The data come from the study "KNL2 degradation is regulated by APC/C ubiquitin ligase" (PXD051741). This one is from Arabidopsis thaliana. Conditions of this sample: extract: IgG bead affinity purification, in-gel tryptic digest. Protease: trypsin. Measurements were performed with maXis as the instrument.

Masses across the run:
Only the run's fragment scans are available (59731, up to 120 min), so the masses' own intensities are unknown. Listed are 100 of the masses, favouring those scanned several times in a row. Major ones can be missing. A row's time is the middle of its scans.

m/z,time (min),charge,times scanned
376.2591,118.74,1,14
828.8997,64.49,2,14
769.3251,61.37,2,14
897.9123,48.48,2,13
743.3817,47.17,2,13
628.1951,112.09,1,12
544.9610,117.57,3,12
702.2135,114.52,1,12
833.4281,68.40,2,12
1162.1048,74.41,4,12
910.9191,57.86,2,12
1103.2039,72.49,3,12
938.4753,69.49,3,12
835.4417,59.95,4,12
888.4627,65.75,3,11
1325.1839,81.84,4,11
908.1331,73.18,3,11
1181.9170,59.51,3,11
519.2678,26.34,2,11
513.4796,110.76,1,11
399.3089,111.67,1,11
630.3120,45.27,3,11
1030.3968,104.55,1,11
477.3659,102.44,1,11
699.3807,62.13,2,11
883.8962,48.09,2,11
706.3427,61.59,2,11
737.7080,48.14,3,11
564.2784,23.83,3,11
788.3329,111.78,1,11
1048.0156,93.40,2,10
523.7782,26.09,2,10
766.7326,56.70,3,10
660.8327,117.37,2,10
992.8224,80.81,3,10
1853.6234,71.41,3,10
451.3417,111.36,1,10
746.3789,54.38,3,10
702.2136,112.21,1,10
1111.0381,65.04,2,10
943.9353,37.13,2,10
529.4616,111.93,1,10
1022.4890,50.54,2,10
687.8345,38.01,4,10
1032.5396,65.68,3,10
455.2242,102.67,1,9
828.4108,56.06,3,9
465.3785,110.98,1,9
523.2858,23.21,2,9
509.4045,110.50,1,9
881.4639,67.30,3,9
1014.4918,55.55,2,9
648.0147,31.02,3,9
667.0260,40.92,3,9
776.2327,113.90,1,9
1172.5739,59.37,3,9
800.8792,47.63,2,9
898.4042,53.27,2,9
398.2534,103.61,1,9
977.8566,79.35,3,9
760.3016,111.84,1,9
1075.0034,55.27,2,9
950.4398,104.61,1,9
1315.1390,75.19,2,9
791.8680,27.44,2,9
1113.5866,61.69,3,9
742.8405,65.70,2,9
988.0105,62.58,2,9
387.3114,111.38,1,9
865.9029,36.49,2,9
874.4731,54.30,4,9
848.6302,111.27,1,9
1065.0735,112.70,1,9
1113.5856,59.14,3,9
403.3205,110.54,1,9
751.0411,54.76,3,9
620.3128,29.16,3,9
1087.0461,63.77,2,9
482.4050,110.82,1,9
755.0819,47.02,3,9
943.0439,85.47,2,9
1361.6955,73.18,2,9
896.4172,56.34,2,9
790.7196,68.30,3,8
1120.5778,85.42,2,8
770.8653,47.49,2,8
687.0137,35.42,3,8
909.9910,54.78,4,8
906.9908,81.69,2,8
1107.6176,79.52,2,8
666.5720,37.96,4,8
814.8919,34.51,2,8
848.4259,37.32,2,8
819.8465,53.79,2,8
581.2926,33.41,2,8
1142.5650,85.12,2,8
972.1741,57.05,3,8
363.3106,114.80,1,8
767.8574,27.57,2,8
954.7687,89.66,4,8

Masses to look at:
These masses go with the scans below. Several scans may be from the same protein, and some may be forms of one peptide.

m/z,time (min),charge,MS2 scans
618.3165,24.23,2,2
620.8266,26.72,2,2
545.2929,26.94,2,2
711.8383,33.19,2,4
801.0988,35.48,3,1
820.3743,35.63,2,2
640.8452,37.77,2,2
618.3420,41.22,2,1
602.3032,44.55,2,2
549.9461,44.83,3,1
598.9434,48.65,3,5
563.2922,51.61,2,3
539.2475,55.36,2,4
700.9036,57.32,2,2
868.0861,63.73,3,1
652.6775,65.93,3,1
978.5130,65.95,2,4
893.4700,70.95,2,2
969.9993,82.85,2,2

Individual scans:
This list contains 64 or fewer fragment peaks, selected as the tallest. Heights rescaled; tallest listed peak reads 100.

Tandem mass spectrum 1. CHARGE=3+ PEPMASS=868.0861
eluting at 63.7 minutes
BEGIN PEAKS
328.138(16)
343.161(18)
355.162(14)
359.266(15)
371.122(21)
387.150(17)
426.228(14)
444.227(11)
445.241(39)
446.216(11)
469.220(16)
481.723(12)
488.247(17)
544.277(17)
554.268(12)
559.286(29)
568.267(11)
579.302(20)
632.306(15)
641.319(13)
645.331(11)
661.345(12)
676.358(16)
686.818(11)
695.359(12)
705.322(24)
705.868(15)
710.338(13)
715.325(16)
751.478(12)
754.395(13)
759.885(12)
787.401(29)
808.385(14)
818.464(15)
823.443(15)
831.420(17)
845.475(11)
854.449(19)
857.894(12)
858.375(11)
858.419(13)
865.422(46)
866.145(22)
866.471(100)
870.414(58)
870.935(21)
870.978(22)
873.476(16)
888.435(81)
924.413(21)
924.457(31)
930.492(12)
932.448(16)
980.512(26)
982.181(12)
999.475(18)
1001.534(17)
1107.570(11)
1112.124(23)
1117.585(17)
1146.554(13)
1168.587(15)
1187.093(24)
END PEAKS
Peptide call: LFNSENPAELNDAWLTDINPNSK - 0.90
Source protein: Glutamine--tRNA ligase, cytoplasmic (OVA9, Q8W4F3)
Matched peaks: 343.16 -> int(LND), 444.23 -> b4-H2O, 445.24 -> y4, 559.29 -> y5, 705.32 -> b6, 787.40 -> y7, 865.42 -> y15++, 888.44 -> y8, 1001.53 -> y9

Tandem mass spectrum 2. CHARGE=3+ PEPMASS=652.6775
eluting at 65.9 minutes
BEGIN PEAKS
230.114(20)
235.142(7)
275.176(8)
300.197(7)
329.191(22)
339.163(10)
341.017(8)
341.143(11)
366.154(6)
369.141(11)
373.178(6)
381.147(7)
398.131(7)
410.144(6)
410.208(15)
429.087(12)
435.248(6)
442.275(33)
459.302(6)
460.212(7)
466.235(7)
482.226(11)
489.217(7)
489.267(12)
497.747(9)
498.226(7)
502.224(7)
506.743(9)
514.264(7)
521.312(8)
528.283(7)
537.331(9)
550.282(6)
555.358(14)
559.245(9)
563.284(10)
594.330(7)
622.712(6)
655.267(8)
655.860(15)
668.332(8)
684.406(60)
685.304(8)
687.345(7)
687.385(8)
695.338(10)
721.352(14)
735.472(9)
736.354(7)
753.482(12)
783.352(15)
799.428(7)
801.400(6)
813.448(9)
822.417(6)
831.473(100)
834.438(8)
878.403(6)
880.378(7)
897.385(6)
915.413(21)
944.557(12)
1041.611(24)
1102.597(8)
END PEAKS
Peptide call: QINASTADNPLFEILGPR - 0.90
Source protein: Glycine-rich domain-containing protein 1 (GRDP1, Q9ZQ47)
Matched peaks: 329.19 -> y3, 339.16 -> b3-NH3, 410.21 -> b4-NH3, 442.28 -> y4, 514.26 -> b5, 521.31 -> y9++, 555.36 -> y5, 668.33 -> b7-H2O, 684.41 -> y6, 783.35 -> b8-H2O, 813.45 -> y7-H2O, 831.47 -> y7, 915.41 -> b9, 944.56 -> y8, 1041.61 -> y9

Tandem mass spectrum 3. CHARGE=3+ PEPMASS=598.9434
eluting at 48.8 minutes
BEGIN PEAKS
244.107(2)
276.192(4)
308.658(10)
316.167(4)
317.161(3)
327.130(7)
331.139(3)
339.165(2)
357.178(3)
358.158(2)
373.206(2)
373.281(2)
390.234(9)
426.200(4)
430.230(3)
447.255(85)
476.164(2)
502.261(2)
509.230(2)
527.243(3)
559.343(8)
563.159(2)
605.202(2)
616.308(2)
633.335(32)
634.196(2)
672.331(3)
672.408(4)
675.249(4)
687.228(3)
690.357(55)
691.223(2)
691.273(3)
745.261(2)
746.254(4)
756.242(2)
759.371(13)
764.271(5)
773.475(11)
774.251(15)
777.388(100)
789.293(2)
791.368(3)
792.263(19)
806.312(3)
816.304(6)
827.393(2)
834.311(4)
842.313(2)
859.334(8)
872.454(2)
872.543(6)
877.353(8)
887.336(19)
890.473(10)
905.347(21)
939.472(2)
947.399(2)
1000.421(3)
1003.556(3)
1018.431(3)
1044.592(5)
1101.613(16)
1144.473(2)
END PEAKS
Peptide call: unknown

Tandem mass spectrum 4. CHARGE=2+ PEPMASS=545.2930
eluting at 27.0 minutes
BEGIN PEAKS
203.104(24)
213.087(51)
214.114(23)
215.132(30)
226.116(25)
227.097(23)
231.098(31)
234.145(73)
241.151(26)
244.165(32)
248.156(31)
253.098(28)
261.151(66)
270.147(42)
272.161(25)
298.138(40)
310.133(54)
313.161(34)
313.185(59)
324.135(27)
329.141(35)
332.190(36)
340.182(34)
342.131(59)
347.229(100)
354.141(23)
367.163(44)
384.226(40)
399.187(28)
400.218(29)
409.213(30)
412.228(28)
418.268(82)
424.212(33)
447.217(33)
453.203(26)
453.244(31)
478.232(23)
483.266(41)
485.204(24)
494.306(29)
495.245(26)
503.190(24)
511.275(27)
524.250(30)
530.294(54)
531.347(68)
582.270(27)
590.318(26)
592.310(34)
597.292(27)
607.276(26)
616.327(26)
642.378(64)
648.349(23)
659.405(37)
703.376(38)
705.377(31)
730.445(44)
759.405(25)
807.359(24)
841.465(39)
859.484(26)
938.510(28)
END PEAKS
Peptide call: ETEAQLALSK - 0.99
Source protein: MICOS complex subunit MIC60, mitochondrial (MIC60, Q9ASV5)
Matched peaks: 203.10 -> a2, 213.09 -> b2-H2O, 231.10 -> b2, 234.15 -> y2, 272.16 -> int(ALS), 313.19 -> int(AQL), 342.13 -> b3-H2O, 347.23 -> y3, 384.23 -> int(AQLA), 418.27 -> y4, 531.35 -> y5, 642.38 -> y6-NH3, 659.41 -> y6, 730.45 -> y7, 841.47 -> y8-H2O, 859.48 -> y8

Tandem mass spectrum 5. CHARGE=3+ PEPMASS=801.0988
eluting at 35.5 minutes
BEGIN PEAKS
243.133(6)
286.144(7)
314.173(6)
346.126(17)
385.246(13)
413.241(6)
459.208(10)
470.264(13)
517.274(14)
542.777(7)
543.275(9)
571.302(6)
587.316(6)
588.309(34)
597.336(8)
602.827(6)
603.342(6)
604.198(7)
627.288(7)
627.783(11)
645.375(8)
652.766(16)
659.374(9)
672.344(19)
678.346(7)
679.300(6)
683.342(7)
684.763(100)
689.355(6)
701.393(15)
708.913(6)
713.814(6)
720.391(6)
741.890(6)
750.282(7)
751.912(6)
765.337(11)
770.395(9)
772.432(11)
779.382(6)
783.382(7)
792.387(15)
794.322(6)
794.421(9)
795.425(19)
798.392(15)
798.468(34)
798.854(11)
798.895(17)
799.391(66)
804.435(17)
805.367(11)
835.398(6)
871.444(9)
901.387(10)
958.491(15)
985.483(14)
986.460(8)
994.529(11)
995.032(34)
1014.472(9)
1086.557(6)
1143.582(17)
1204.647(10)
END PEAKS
Peptide call: LEAVPKPGDSPIIVNAQSSSVHR - 0.90
Source protein: MICOS complex subunit MIC60, mitochondrial (MIC60, Q9ASV5)
Matched peaks: 243.13 -> b2, 314.17 -> b3, 385.25 -> a4, 413.24 -> b4, 542.78 -> y10++, 543.28 -> y10++ M+1, 602.83 -> b12++, 659.37 -> b13++, 672.34 -> y6, 708.91 -> b14++, 720.39 -> y21+++, 783.38 -> y7-NH3, 795.43 -> precursor-NH3+++, 871.44 -> y8, 985.48 -> y9, 994.53 -> b10, 995.03 -> y19++, 1204.65 -> b12

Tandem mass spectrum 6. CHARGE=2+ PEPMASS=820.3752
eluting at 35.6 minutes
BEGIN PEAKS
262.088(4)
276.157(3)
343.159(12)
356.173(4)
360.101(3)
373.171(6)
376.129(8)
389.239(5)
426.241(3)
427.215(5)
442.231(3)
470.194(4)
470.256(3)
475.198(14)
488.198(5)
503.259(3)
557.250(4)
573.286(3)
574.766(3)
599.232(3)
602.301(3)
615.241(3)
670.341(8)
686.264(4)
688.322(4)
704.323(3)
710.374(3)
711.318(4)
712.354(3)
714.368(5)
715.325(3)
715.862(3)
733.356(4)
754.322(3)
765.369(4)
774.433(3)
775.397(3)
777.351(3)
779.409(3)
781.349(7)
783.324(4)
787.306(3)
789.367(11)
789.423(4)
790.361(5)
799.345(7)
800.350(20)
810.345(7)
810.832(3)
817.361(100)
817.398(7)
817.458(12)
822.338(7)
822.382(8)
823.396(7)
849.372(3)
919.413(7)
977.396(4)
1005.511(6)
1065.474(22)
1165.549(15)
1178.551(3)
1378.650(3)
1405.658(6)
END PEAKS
Peptide call: C[Carbamidomethyl]TNVVFADDNETVR - 0.90
Source protein: Glutamine--tRNA ligase, cytoplasmic (OVA9, Q8W4F3)
Matched peaks: 262.09 -> b2, 376.13 -> b3, 475.20 -> b4, 574.77 -> y10-NH3++, 733.36 -> y6, 919.41 -> y8, 1165.55 -> y10, 1378.65 -> y12

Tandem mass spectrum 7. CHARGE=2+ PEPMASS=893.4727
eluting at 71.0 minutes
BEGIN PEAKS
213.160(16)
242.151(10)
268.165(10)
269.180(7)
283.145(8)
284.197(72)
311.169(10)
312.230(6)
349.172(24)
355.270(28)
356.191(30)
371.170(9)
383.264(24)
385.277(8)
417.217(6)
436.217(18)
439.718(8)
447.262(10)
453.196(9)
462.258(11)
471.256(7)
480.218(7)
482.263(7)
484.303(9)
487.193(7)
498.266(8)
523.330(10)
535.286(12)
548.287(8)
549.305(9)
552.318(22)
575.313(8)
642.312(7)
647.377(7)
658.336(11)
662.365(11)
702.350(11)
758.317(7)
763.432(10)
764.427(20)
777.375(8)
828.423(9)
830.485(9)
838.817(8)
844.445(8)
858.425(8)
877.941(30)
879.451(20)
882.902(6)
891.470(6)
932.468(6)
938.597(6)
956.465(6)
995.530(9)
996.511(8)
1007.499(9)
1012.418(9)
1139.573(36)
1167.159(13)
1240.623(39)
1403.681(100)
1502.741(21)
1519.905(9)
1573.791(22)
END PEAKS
Peptide call: VLAVYTGSFWSLLDSK - 0.99
Source protein: Glycine-rich domain-containing protein 1 (GRDP1, Q9ZQ47)
Matched peaks: 213.16 -> b2, 284.20 -> b3, 349.17 -> y3, 355.27 -> a4, 383.26 -> b4, 447.26 -> int(LAVY), 462.26 -> y4, 498.27 -> y8++, 647.38 -> b6, 662.37 -> y6, 702.35 -> y12++, 995.53 -> y8, 1139.57 -> y10, 1240.62 -> y11, 1403.68 -> y12, 1502.74 -> y13, 1573.79 -> y14

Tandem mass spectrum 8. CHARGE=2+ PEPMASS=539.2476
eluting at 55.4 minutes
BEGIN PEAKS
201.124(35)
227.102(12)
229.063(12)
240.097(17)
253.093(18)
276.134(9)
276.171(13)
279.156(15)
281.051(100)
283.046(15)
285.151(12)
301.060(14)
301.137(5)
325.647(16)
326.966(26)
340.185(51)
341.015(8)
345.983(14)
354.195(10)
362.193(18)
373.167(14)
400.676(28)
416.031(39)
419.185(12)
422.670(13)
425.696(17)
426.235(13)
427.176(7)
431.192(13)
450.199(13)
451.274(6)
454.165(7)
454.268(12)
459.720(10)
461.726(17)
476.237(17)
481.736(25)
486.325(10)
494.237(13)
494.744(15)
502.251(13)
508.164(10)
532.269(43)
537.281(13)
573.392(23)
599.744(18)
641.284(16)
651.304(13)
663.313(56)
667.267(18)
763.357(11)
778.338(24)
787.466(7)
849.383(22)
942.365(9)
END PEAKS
Peptide call: DLADMLEDR - 0.99
Source protein: Golgin candidate 3 (GC3, Q84WU4)
Matched peaks: 201.12 -> a2, 419.19 -> y3, 481.74 -> y8++, 532.27 -> y4, 641.28 -> b6-H2O, 663.31 -> y5, 778.34 -> y6, 849.38 -> y7

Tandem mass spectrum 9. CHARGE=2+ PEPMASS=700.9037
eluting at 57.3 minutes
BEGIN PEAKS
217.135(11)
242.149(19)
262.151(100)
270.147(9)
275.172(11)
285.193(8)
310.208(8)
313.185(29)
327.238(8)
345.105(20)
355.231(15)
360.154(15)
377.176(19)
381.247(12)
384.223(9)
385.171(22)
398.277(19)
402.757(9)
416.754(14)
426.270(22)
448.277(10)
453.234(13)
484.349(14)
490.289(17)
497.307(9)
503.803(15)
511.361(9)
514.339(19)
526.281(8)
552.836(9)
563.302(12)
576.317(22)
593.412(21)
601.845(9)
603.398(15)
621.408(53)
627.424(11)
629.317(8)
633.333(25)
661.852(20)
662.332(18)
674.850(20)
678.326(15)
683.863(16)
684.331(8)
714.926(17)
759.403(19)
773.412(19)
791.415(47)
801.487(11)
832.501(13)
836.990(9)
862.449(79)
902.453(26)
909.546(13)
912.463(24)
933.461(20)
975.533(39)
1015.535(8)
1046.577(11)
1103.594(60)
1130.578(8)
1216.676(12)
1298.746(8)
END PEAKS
Peptide call: LALGALALDDTLSK - 0.99
Source protein: MICOS complex subunit MIC60, mitochondrial (MIC60, Q9ASV5)
Matched peaks: 242.15 -> int(ALG), 313.19 -> int(ALGA), 327.24 -> a4, 355.23 -> b4, 398.28 -> a5, 426.27 -> b5, 448.28 -> y4, 563.30 -> y5, 678.33 -> y6, 791.42 -> y7, 862.45 -> y8, 975.53 -> y9, 1046.58 -> y10, 1103.59 -> y11, 1216.68 -> y12

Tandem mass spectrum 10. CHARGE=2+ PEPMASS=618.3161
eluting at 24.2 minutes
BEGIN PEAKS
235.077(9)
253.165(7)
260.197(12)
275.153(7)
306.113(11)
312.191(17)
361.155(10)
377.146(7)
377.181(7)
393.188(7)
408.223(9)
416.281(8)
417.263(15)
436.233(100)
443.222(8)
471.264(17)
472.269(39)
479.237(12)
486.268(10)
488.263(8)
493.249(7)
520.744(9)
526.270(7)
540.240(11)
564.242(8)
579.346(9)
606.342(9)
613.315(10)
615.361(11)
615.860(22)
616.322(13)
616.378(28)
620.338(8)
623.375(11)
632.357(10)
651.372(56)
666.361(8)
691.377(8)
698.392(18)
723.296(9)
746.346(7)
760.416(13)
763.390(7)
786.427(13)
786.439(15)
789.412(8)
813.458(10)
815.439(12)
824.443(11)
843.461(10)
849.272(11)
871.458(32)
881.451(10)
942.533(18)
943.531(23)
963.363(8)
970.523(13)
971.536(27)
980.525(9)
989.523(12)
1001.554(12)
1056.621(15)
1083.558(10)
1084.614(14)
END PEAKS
Peptide call: SM[Oxidation]AAVQATELAK - 0.90
Source protein: Golgin candidate 3 (GC3, Q84WU4)
Matched peaks: 235.08 -> b2, 306.11 -> b3, 377.15 -> b4, 632.36 -> y6, 760.42 -> y7, 1001.55 -> y10

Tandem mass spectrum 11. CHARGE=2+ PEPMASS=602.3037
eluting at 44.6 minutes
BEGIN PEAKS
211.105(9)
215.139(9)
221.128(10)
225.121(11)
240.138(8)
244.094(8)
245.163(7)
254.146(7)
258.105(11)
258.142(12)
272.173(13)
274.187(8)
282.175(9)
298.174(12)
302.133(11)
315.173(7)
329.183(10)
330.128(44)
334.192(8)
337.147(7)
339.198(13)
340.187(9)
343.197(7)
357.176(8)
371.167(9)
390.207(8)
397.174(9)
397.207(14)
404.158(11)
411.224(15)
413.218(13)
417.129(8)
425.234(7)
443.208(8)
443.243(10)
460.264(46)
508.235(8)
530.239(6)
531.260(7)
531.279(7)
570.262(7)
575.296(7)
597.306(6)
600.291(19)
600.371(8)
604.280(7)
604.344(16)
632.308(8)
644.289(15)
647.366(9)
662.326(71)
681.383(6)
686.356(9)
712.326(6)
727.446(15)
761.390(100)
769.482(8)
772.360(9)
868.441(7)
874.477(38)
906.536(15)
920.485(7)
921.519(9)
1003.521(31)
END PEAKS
Peptide call: AEEIVSDWVR - 0.99
Source protein: MICOS complex subunit MIC60, mitochondrial (MIC60, Q9ASV5)
Matched peaks: 274.19 -> y2, 302.13 -> a3, 330.13 -> b3, 443.21 -> b4, 443.24 -> y3-NH3, 460.26 -> y3, 575.30 -> y4, 662.33 -> y5, 761.39 -> y6, 874.48 -> y7, 1003.52 -> y8

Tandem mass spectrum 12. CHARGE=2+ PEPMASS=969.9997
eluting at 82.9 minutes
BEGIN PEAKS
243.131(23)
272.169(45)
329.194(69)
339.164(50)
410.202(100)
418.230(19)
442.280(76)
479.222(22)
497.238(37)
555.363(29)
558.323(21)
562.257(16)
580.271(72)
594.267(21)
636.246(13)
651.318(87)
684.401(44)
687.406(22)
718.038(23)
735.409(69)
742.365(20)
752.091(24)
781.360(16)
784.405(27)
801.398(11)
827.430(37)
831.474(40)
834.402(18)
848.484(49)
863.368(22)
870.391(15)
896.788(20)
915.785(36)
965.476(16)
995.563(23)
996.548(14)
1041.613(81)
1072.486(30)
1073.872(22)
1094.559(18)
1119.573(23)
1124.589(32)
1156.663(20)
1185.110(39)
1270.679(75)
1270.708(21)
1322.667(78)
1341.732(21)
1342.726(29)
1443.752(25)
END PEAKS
Against scan 2, the neutral mass is about 17.03 Da lighter. Shared peaks include that scan's y3, y4, y5, y6, y7 and y9. Moved by the same mass: that scan's b5 to 497.24.
Peptide call: [Gln->pyro-Glu]-QINASTADNPLFEILGPR - 0.99
Source protein: Glycine-rich domain-containing protein 1 (GRDP1, Q9ZQ47)
Matched peaks: 272.17 -> y2, 329.19 -> y3, 339.16 -> b3, 410.20 -> b4, 442.28 -> y4, 479.22 -> b5-H2O, 497.24 -> b5, 555.36 -> y5, 580.27 -> b6-H2O, 651.32 -> b7-H2O, 684.40 -> y6, 831.47 -> y7, 1041.61 -> y9, 1270.68 -> y11, 1341.73 -> y12, 1342.73 -> y12 M+1

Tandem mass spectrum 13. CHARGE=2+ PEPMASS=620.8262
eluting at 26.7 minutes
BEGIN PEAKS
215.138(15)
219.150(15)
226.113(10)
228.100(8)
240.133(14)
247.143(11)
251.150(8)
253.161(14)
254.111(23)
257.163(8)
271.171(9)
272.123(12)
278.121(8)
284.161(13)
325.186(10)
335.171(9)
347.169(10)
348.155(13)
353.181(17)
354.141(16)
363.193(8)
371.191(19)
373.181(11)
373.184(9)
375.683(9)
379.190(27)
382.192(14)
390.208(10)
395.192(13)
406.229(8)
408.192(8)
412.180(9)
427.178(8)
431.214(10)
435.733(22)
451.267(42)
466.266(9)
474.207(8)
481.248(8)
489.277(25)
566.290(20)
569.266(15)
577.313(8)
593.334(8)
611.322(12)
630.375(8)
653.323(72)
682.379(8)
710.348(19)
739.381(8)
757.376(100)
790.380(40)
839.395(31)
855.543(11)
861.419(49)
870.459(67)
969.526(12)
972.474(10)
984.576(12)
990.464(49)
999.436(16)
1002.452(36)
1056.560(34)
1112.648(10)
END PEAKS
Peptide call: SPSVLHMVQSR - 0.99
Source protein: Glycine-rich domain-containing protein 1 (GRDP1, Q9ZQ47)
Matched peaks: 254.11 -> b3-H2O, 272.12 -> b3, 284.16 -> int(PSV), 353.18 -> b4-H2O, 371.19 -> b4, 373.18 -> y3-NH3, 379.19 -> y6++, 382.19 -> int(LHM), 390.21 -> y3, 435.73 -> y7++, 466.27 -> b5-H2O, 481.25 -> b9-H2O++, 489.28 -> y4, 577.31 -> y10++, 757.38 -> y6, 870.46 -> y7, 969.53 -> y8, 1056.56 -> y9

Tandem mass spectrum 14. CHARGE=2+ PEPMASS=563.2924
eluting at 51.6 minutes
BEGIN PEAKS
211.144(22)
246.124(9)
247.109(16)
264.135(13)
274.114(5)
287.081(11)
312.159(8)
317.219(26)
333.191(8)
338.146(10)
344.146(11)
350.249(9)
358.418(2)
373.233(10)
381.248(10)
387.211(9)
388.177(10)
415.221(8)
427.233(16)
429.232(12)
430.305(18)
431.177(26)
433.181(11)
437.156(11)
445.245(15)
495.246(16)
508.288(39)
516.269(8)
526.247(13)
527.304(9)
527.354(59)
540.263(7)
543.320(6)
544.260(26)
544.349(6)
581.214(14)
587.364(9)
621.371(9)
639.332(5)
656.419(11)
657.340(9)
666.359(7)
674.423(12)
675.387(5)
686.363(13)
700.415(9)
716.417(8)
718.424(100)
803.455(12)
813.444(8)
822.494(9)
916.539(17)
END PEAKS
Peptide call: GSC[Carbamidomethyl]FFPIIGK - 0.90
Source protein: Glycine-rich domain-containing protein 1 (GRDP1, Q9ZQ47)
Matched peaks: 287.08 -> b3-H2O, 317.22 -> y3, 430.31 -> y4, 527.35 -> y5, 581.21 -> b5-H2O, 674.42 -> y6

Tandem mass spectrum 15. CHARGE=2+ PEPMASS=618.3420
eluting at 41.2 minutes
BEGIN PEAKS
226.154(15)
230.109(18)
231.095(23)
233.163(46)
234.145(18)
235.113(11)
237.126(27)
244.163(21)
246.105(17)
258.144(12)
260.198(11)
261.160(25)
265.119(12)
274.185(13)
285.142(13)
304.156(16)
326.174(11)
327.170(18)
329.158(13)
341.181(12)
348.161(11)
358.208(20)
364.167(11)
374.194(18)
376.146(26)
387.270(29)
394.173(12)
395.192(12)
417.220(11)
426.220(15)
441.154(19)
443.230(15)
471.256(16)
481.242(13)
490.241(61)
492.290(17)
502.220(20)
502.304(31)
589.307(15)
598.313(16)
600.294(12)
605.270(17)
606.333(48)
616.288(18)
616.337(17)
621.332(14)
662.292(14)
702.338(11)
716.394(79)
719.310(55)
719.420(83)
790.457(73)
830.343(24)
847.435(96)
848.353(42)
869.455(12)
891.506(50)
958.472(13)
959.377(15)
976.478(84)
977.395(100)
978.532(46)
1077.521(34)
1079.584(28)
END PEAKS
Peptide call: GVTSTAINAFVR - 0.99
Source protein: Glutamine--tRNA ligase, cytoplasmic (OVA9, Q8W4F3)
Matched peaks: 258.14 -> b3, 274.19 -> y2, 327.17 -> b4-H2O, 492.29 -> y4, 589.31 -> y5-NH3, 606.33 -> y5, 719.42 -> y6, 790.46 -> y7, 891.51 -> y8, 978.53 -> y9, 1079.58 -> y10

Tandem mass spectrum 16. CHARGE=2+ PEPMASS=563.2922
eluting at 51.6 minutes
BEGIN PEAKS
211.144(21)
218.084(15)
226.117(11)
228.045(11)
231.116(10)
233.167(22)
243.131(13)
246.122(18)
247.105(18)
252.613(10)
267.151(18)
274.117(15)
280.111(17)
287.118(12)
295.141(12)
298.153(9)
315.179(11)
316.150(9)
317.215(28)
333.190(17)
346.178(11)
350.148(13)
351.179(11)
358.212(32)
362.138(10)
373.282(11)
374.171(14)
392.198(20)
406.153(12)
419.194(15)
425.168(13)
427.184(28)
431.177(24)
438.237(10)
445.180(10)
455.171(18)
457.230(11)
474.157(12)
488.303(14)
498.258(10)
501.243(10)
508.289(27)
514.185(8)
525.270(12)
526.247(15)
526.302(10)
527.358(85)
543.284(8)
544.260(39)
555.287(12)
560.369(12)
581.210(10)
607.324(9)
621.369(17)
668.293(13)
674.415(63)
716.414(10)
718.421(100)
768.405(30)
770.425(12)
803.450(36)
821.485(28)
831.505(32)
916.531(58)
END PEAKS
The same precursor as scan 14 and at about the same time. The peaks in common include that scan's y3, y5 and y6.
Peptide call: GSC[Carbamidomethyl]FFPIIGK - 0.90
Source protein: Glycine-rich domain-containing protein 1 (GRDP1, Q9ZQ47)
Matched peaks: 317.22 -> y3, 527.36 -> y5, 581.21 -> b5-H2O, 674.42 -> y6, 821.49 -> y7

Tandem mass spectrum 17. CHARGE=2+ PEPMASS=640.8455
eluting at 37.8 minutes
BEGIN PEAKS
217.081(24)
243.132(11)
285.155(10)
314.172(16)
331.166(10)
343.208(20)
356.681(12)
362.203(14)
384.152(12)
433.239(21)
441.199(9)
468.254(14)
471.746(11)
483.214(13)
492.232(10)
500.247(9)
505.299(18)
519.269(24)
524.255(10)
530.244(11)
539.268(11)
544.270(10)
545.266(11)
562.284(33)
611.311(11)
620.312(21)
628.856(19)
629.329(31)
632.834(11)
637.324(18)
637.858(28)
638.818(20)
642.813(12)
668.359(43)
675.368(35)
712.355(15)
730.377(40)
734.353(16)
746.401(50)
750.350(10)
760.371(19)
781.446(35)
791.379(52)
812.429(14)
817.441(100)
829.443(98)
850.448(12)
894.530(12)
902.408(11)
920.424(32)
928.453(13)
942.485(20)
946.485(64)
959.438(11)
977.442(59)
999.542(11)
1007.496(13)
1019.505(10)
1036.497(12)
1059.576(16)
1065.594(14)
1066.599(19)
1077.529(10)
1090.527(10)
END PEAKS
Peptide call: NTGNLLYSVATK - 0.90
Source protein: Glutamine--tRNA ligase, cytoplasmic (OVA9, Q8W4F3)
Matched peaks: 500.25 -> b5, 505.30 -> y5, 668.36 -> y6, 781.45 -> y7, 894.53 -> y8, 1065.59 -> y10
Likely interfering peptide: KGASVADTVIGEGNTSAWR [z=3] - 519.27 -> y4, 620.31 -> y5, 629.33 -> b7, 730.38 -> b8, 791.38 -> y7, 829.44 -> b9, 920.42 -> y8, 977.44 -> y9, 999.54 -> b11, 1090.53 -> y10

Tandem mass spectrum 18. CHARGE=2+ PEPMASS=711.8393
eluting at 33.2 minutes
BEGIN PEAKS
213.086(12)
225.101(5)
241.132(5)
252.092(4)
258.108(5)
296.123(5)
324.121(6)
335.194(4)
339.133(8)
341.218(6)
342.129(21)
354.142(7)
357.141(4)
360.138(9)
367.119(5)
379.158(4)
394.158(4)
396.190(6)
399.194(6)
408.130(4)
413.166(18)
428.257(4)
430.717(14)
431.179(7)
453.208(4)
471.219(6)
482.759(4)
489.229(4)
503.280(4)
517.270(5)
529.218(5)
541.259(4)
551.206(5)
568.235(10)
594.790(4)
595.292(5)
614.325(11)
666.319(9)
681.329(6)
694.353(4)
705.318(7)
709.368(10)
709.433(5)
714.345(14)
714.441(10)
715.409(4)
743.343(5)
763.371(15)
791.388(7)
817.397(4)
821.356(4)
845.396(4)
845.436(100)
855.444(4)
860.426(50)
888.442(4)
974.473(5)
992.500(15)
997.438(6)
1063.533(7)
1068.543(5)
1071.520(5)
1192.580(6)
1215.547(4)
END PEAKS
Peptide call: ETEAFPNSTEGLK - 0.90
Source protein: MICOS complex subunit MIC60, mitochondrial (MIC60, Q9ASV5)
Matched peaks: 213.09 -> b2-H2O, 342.13 -> b3-H2O, 360.14 -> b3, 413.17 -> b4-H2O, 431.18 -> b4, 845.44 -> y8, 992.50 -> y9, 1063.53 -> y10, 1192.58 -> y11

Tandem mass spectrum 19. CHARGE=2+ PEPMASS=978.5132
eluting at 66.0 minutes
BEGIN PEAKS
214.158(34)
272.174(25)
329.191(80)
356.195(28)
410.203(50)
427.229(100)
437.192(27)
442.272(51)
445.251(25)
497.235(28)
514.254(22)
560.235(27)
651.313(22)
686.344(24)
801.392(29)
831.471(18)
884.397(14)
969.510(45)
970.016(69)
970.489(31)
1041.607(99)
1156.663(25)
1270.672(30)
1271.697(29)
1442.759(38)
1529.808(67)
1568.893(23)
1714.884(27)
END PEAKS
Same neutral mass as scan 2, in a different charge state and at about the same time. Shared peaks include scan 2's b5, y3, y4, y7 and y9.
Peptide call: QINASTADNPLFEILGPR - 0.99
Source protein: Glycine-rich domain-containing protein 1 (GRDP1, Q9ZQ47)
Matched peaks: 214.16 -> a2, 272.17 -> y2, 329.19 -> y3, 356.20 -> b3, 410.20 -> b4-NH3, 427.23 -> b4, 442.27 -> y4, 497.24 -> b5-NH3, 514.25 -> b5, 686.34 -> b7, 831.47 -> y7, 969.51 -> precursor-H2O++, 970.02 -> precursor-NH3++, 1041.61 -> y9, 1270.67 -> y11, 1442.76 -> y13, 1529.81 -> y14, 1714.88 -> y16

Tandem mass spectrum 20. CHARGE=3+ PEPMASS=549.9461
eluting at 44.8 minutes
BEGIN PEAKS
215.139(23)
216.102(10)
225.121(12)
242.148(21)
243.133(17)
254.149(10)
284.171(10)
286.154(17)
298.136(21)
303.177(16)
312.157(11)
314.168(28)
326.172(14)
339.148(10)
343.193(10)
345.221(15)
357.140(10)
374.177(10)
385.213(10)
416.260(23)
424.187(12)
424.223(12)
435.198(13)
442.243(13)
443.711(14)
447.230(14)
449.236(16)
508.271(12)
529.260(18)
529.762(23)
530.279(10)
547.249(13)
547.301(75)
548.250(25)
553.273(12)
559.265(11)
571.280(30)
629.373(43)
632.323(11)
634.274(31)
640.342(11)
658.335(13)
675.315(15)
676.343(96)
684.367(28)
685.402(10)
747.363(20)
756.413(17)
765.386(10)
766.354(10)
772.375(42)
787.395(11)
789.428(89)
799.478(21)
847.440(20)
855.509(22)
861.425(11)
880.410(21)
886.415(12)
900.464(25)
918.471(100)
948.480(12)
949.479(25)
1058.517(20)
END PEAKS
Peptide call: EIDTLQTYLEGTHK - 0.99
Source protein: MICOS complex subunit MIC60, mitochondrial (MIC60, Q9ASV5)
Matched peaks: 215.14 -> a2, 225.12 -> b2-H2O, 243.13 -> b2, 284.17 -> y2, 385.21 -> y3, 424.22 -> y7++, 442.24 -> y4, 529.76 -> y9-H2O++, 553.27 -> y5-H2O, 571.28 -> y5, 684.37 -> y6, 847.44 -> y7, 948.48 -> y8, 1058.52 -> y9-H2O

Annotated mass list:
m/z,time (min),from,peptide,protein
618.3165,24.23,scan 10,SM[Oxidation]AAVQATELAK,GC3
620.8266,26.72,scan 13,SPSVLHMVQSR,GRDP1
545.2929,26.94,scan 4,ETEAQLALSK,MIC60
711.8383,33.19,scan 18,ETEAFPNSTEGLK,MIC60
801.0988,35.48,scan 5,LEAVPKPGDSPIIVNAQSSSVHR,MIC60
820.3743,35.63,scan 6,C[Carbamidomethyl]TNVVFADDNETVR,OVA9
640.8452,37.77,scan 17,NTGNLLYSVATK,OVA9
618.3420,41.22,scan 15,GVTSTAINAFVR,OVA9
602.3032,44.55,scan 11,AEEIVSDWVR,MIC60
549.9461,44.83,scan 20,EIDTLQTYLEGTHK,MIC60
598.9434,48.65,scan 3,unknown,-
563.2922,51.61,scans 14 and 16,GSC[Carbamidomethyl]FFPIIGK,GRDP1
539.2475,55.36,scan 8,DLADMLEDR,GC3
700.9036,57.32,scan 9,LALGALALDDTLSK,MIC60
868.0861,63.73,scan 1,LFNSENPAELNDAWLTDINPNSK,OVA9
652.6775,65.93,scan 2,QINASTADNPLFEILGPR,GRDP1
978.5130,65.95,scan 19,QINASTADNPLFEILGPR,GRDP1
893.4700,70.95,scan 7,VLAVYTGSFWSLLDSK,GRDP1
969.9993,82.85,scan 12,[Gln->pyro-Glu]-QINASTADNPLFEILGPR,GRDP1

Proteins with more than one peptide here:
- Scans 1, 6, 15 and 17: 4 peptides of Glutamine--tRNA ligase, cytoplasmic (OVA9, Q8W4F3). These scans cover residues 54-65, 538-549, 662-675 and 716-738 of its 795 residues.
- Scans 2, 7, 12, 13, 14, 16 and 19: 4 peptides of Glycine-rich domain-containing protein 1 (GRDP1, Q9ZQ47). These scans cover residues 466-476, 481-490, 540-555 and 560-577 of its 819 residues.
- Scans 4, 5, 9, 11, 18 and 20: 6 peptides of MICOS complex subunit MIC60, mitochondrial (MIC60, Q9ASV5). These scans cover residues 223-245, 303-315, 414-423, 477-490, 497-510 and 616-625 of its 650 residues.
- Scans 8 and 10: 2 peptides of Golgin candidate 3 (GC3, Q84WU4). These scans cover residues 181-189 and 192-203 of its 712 residues.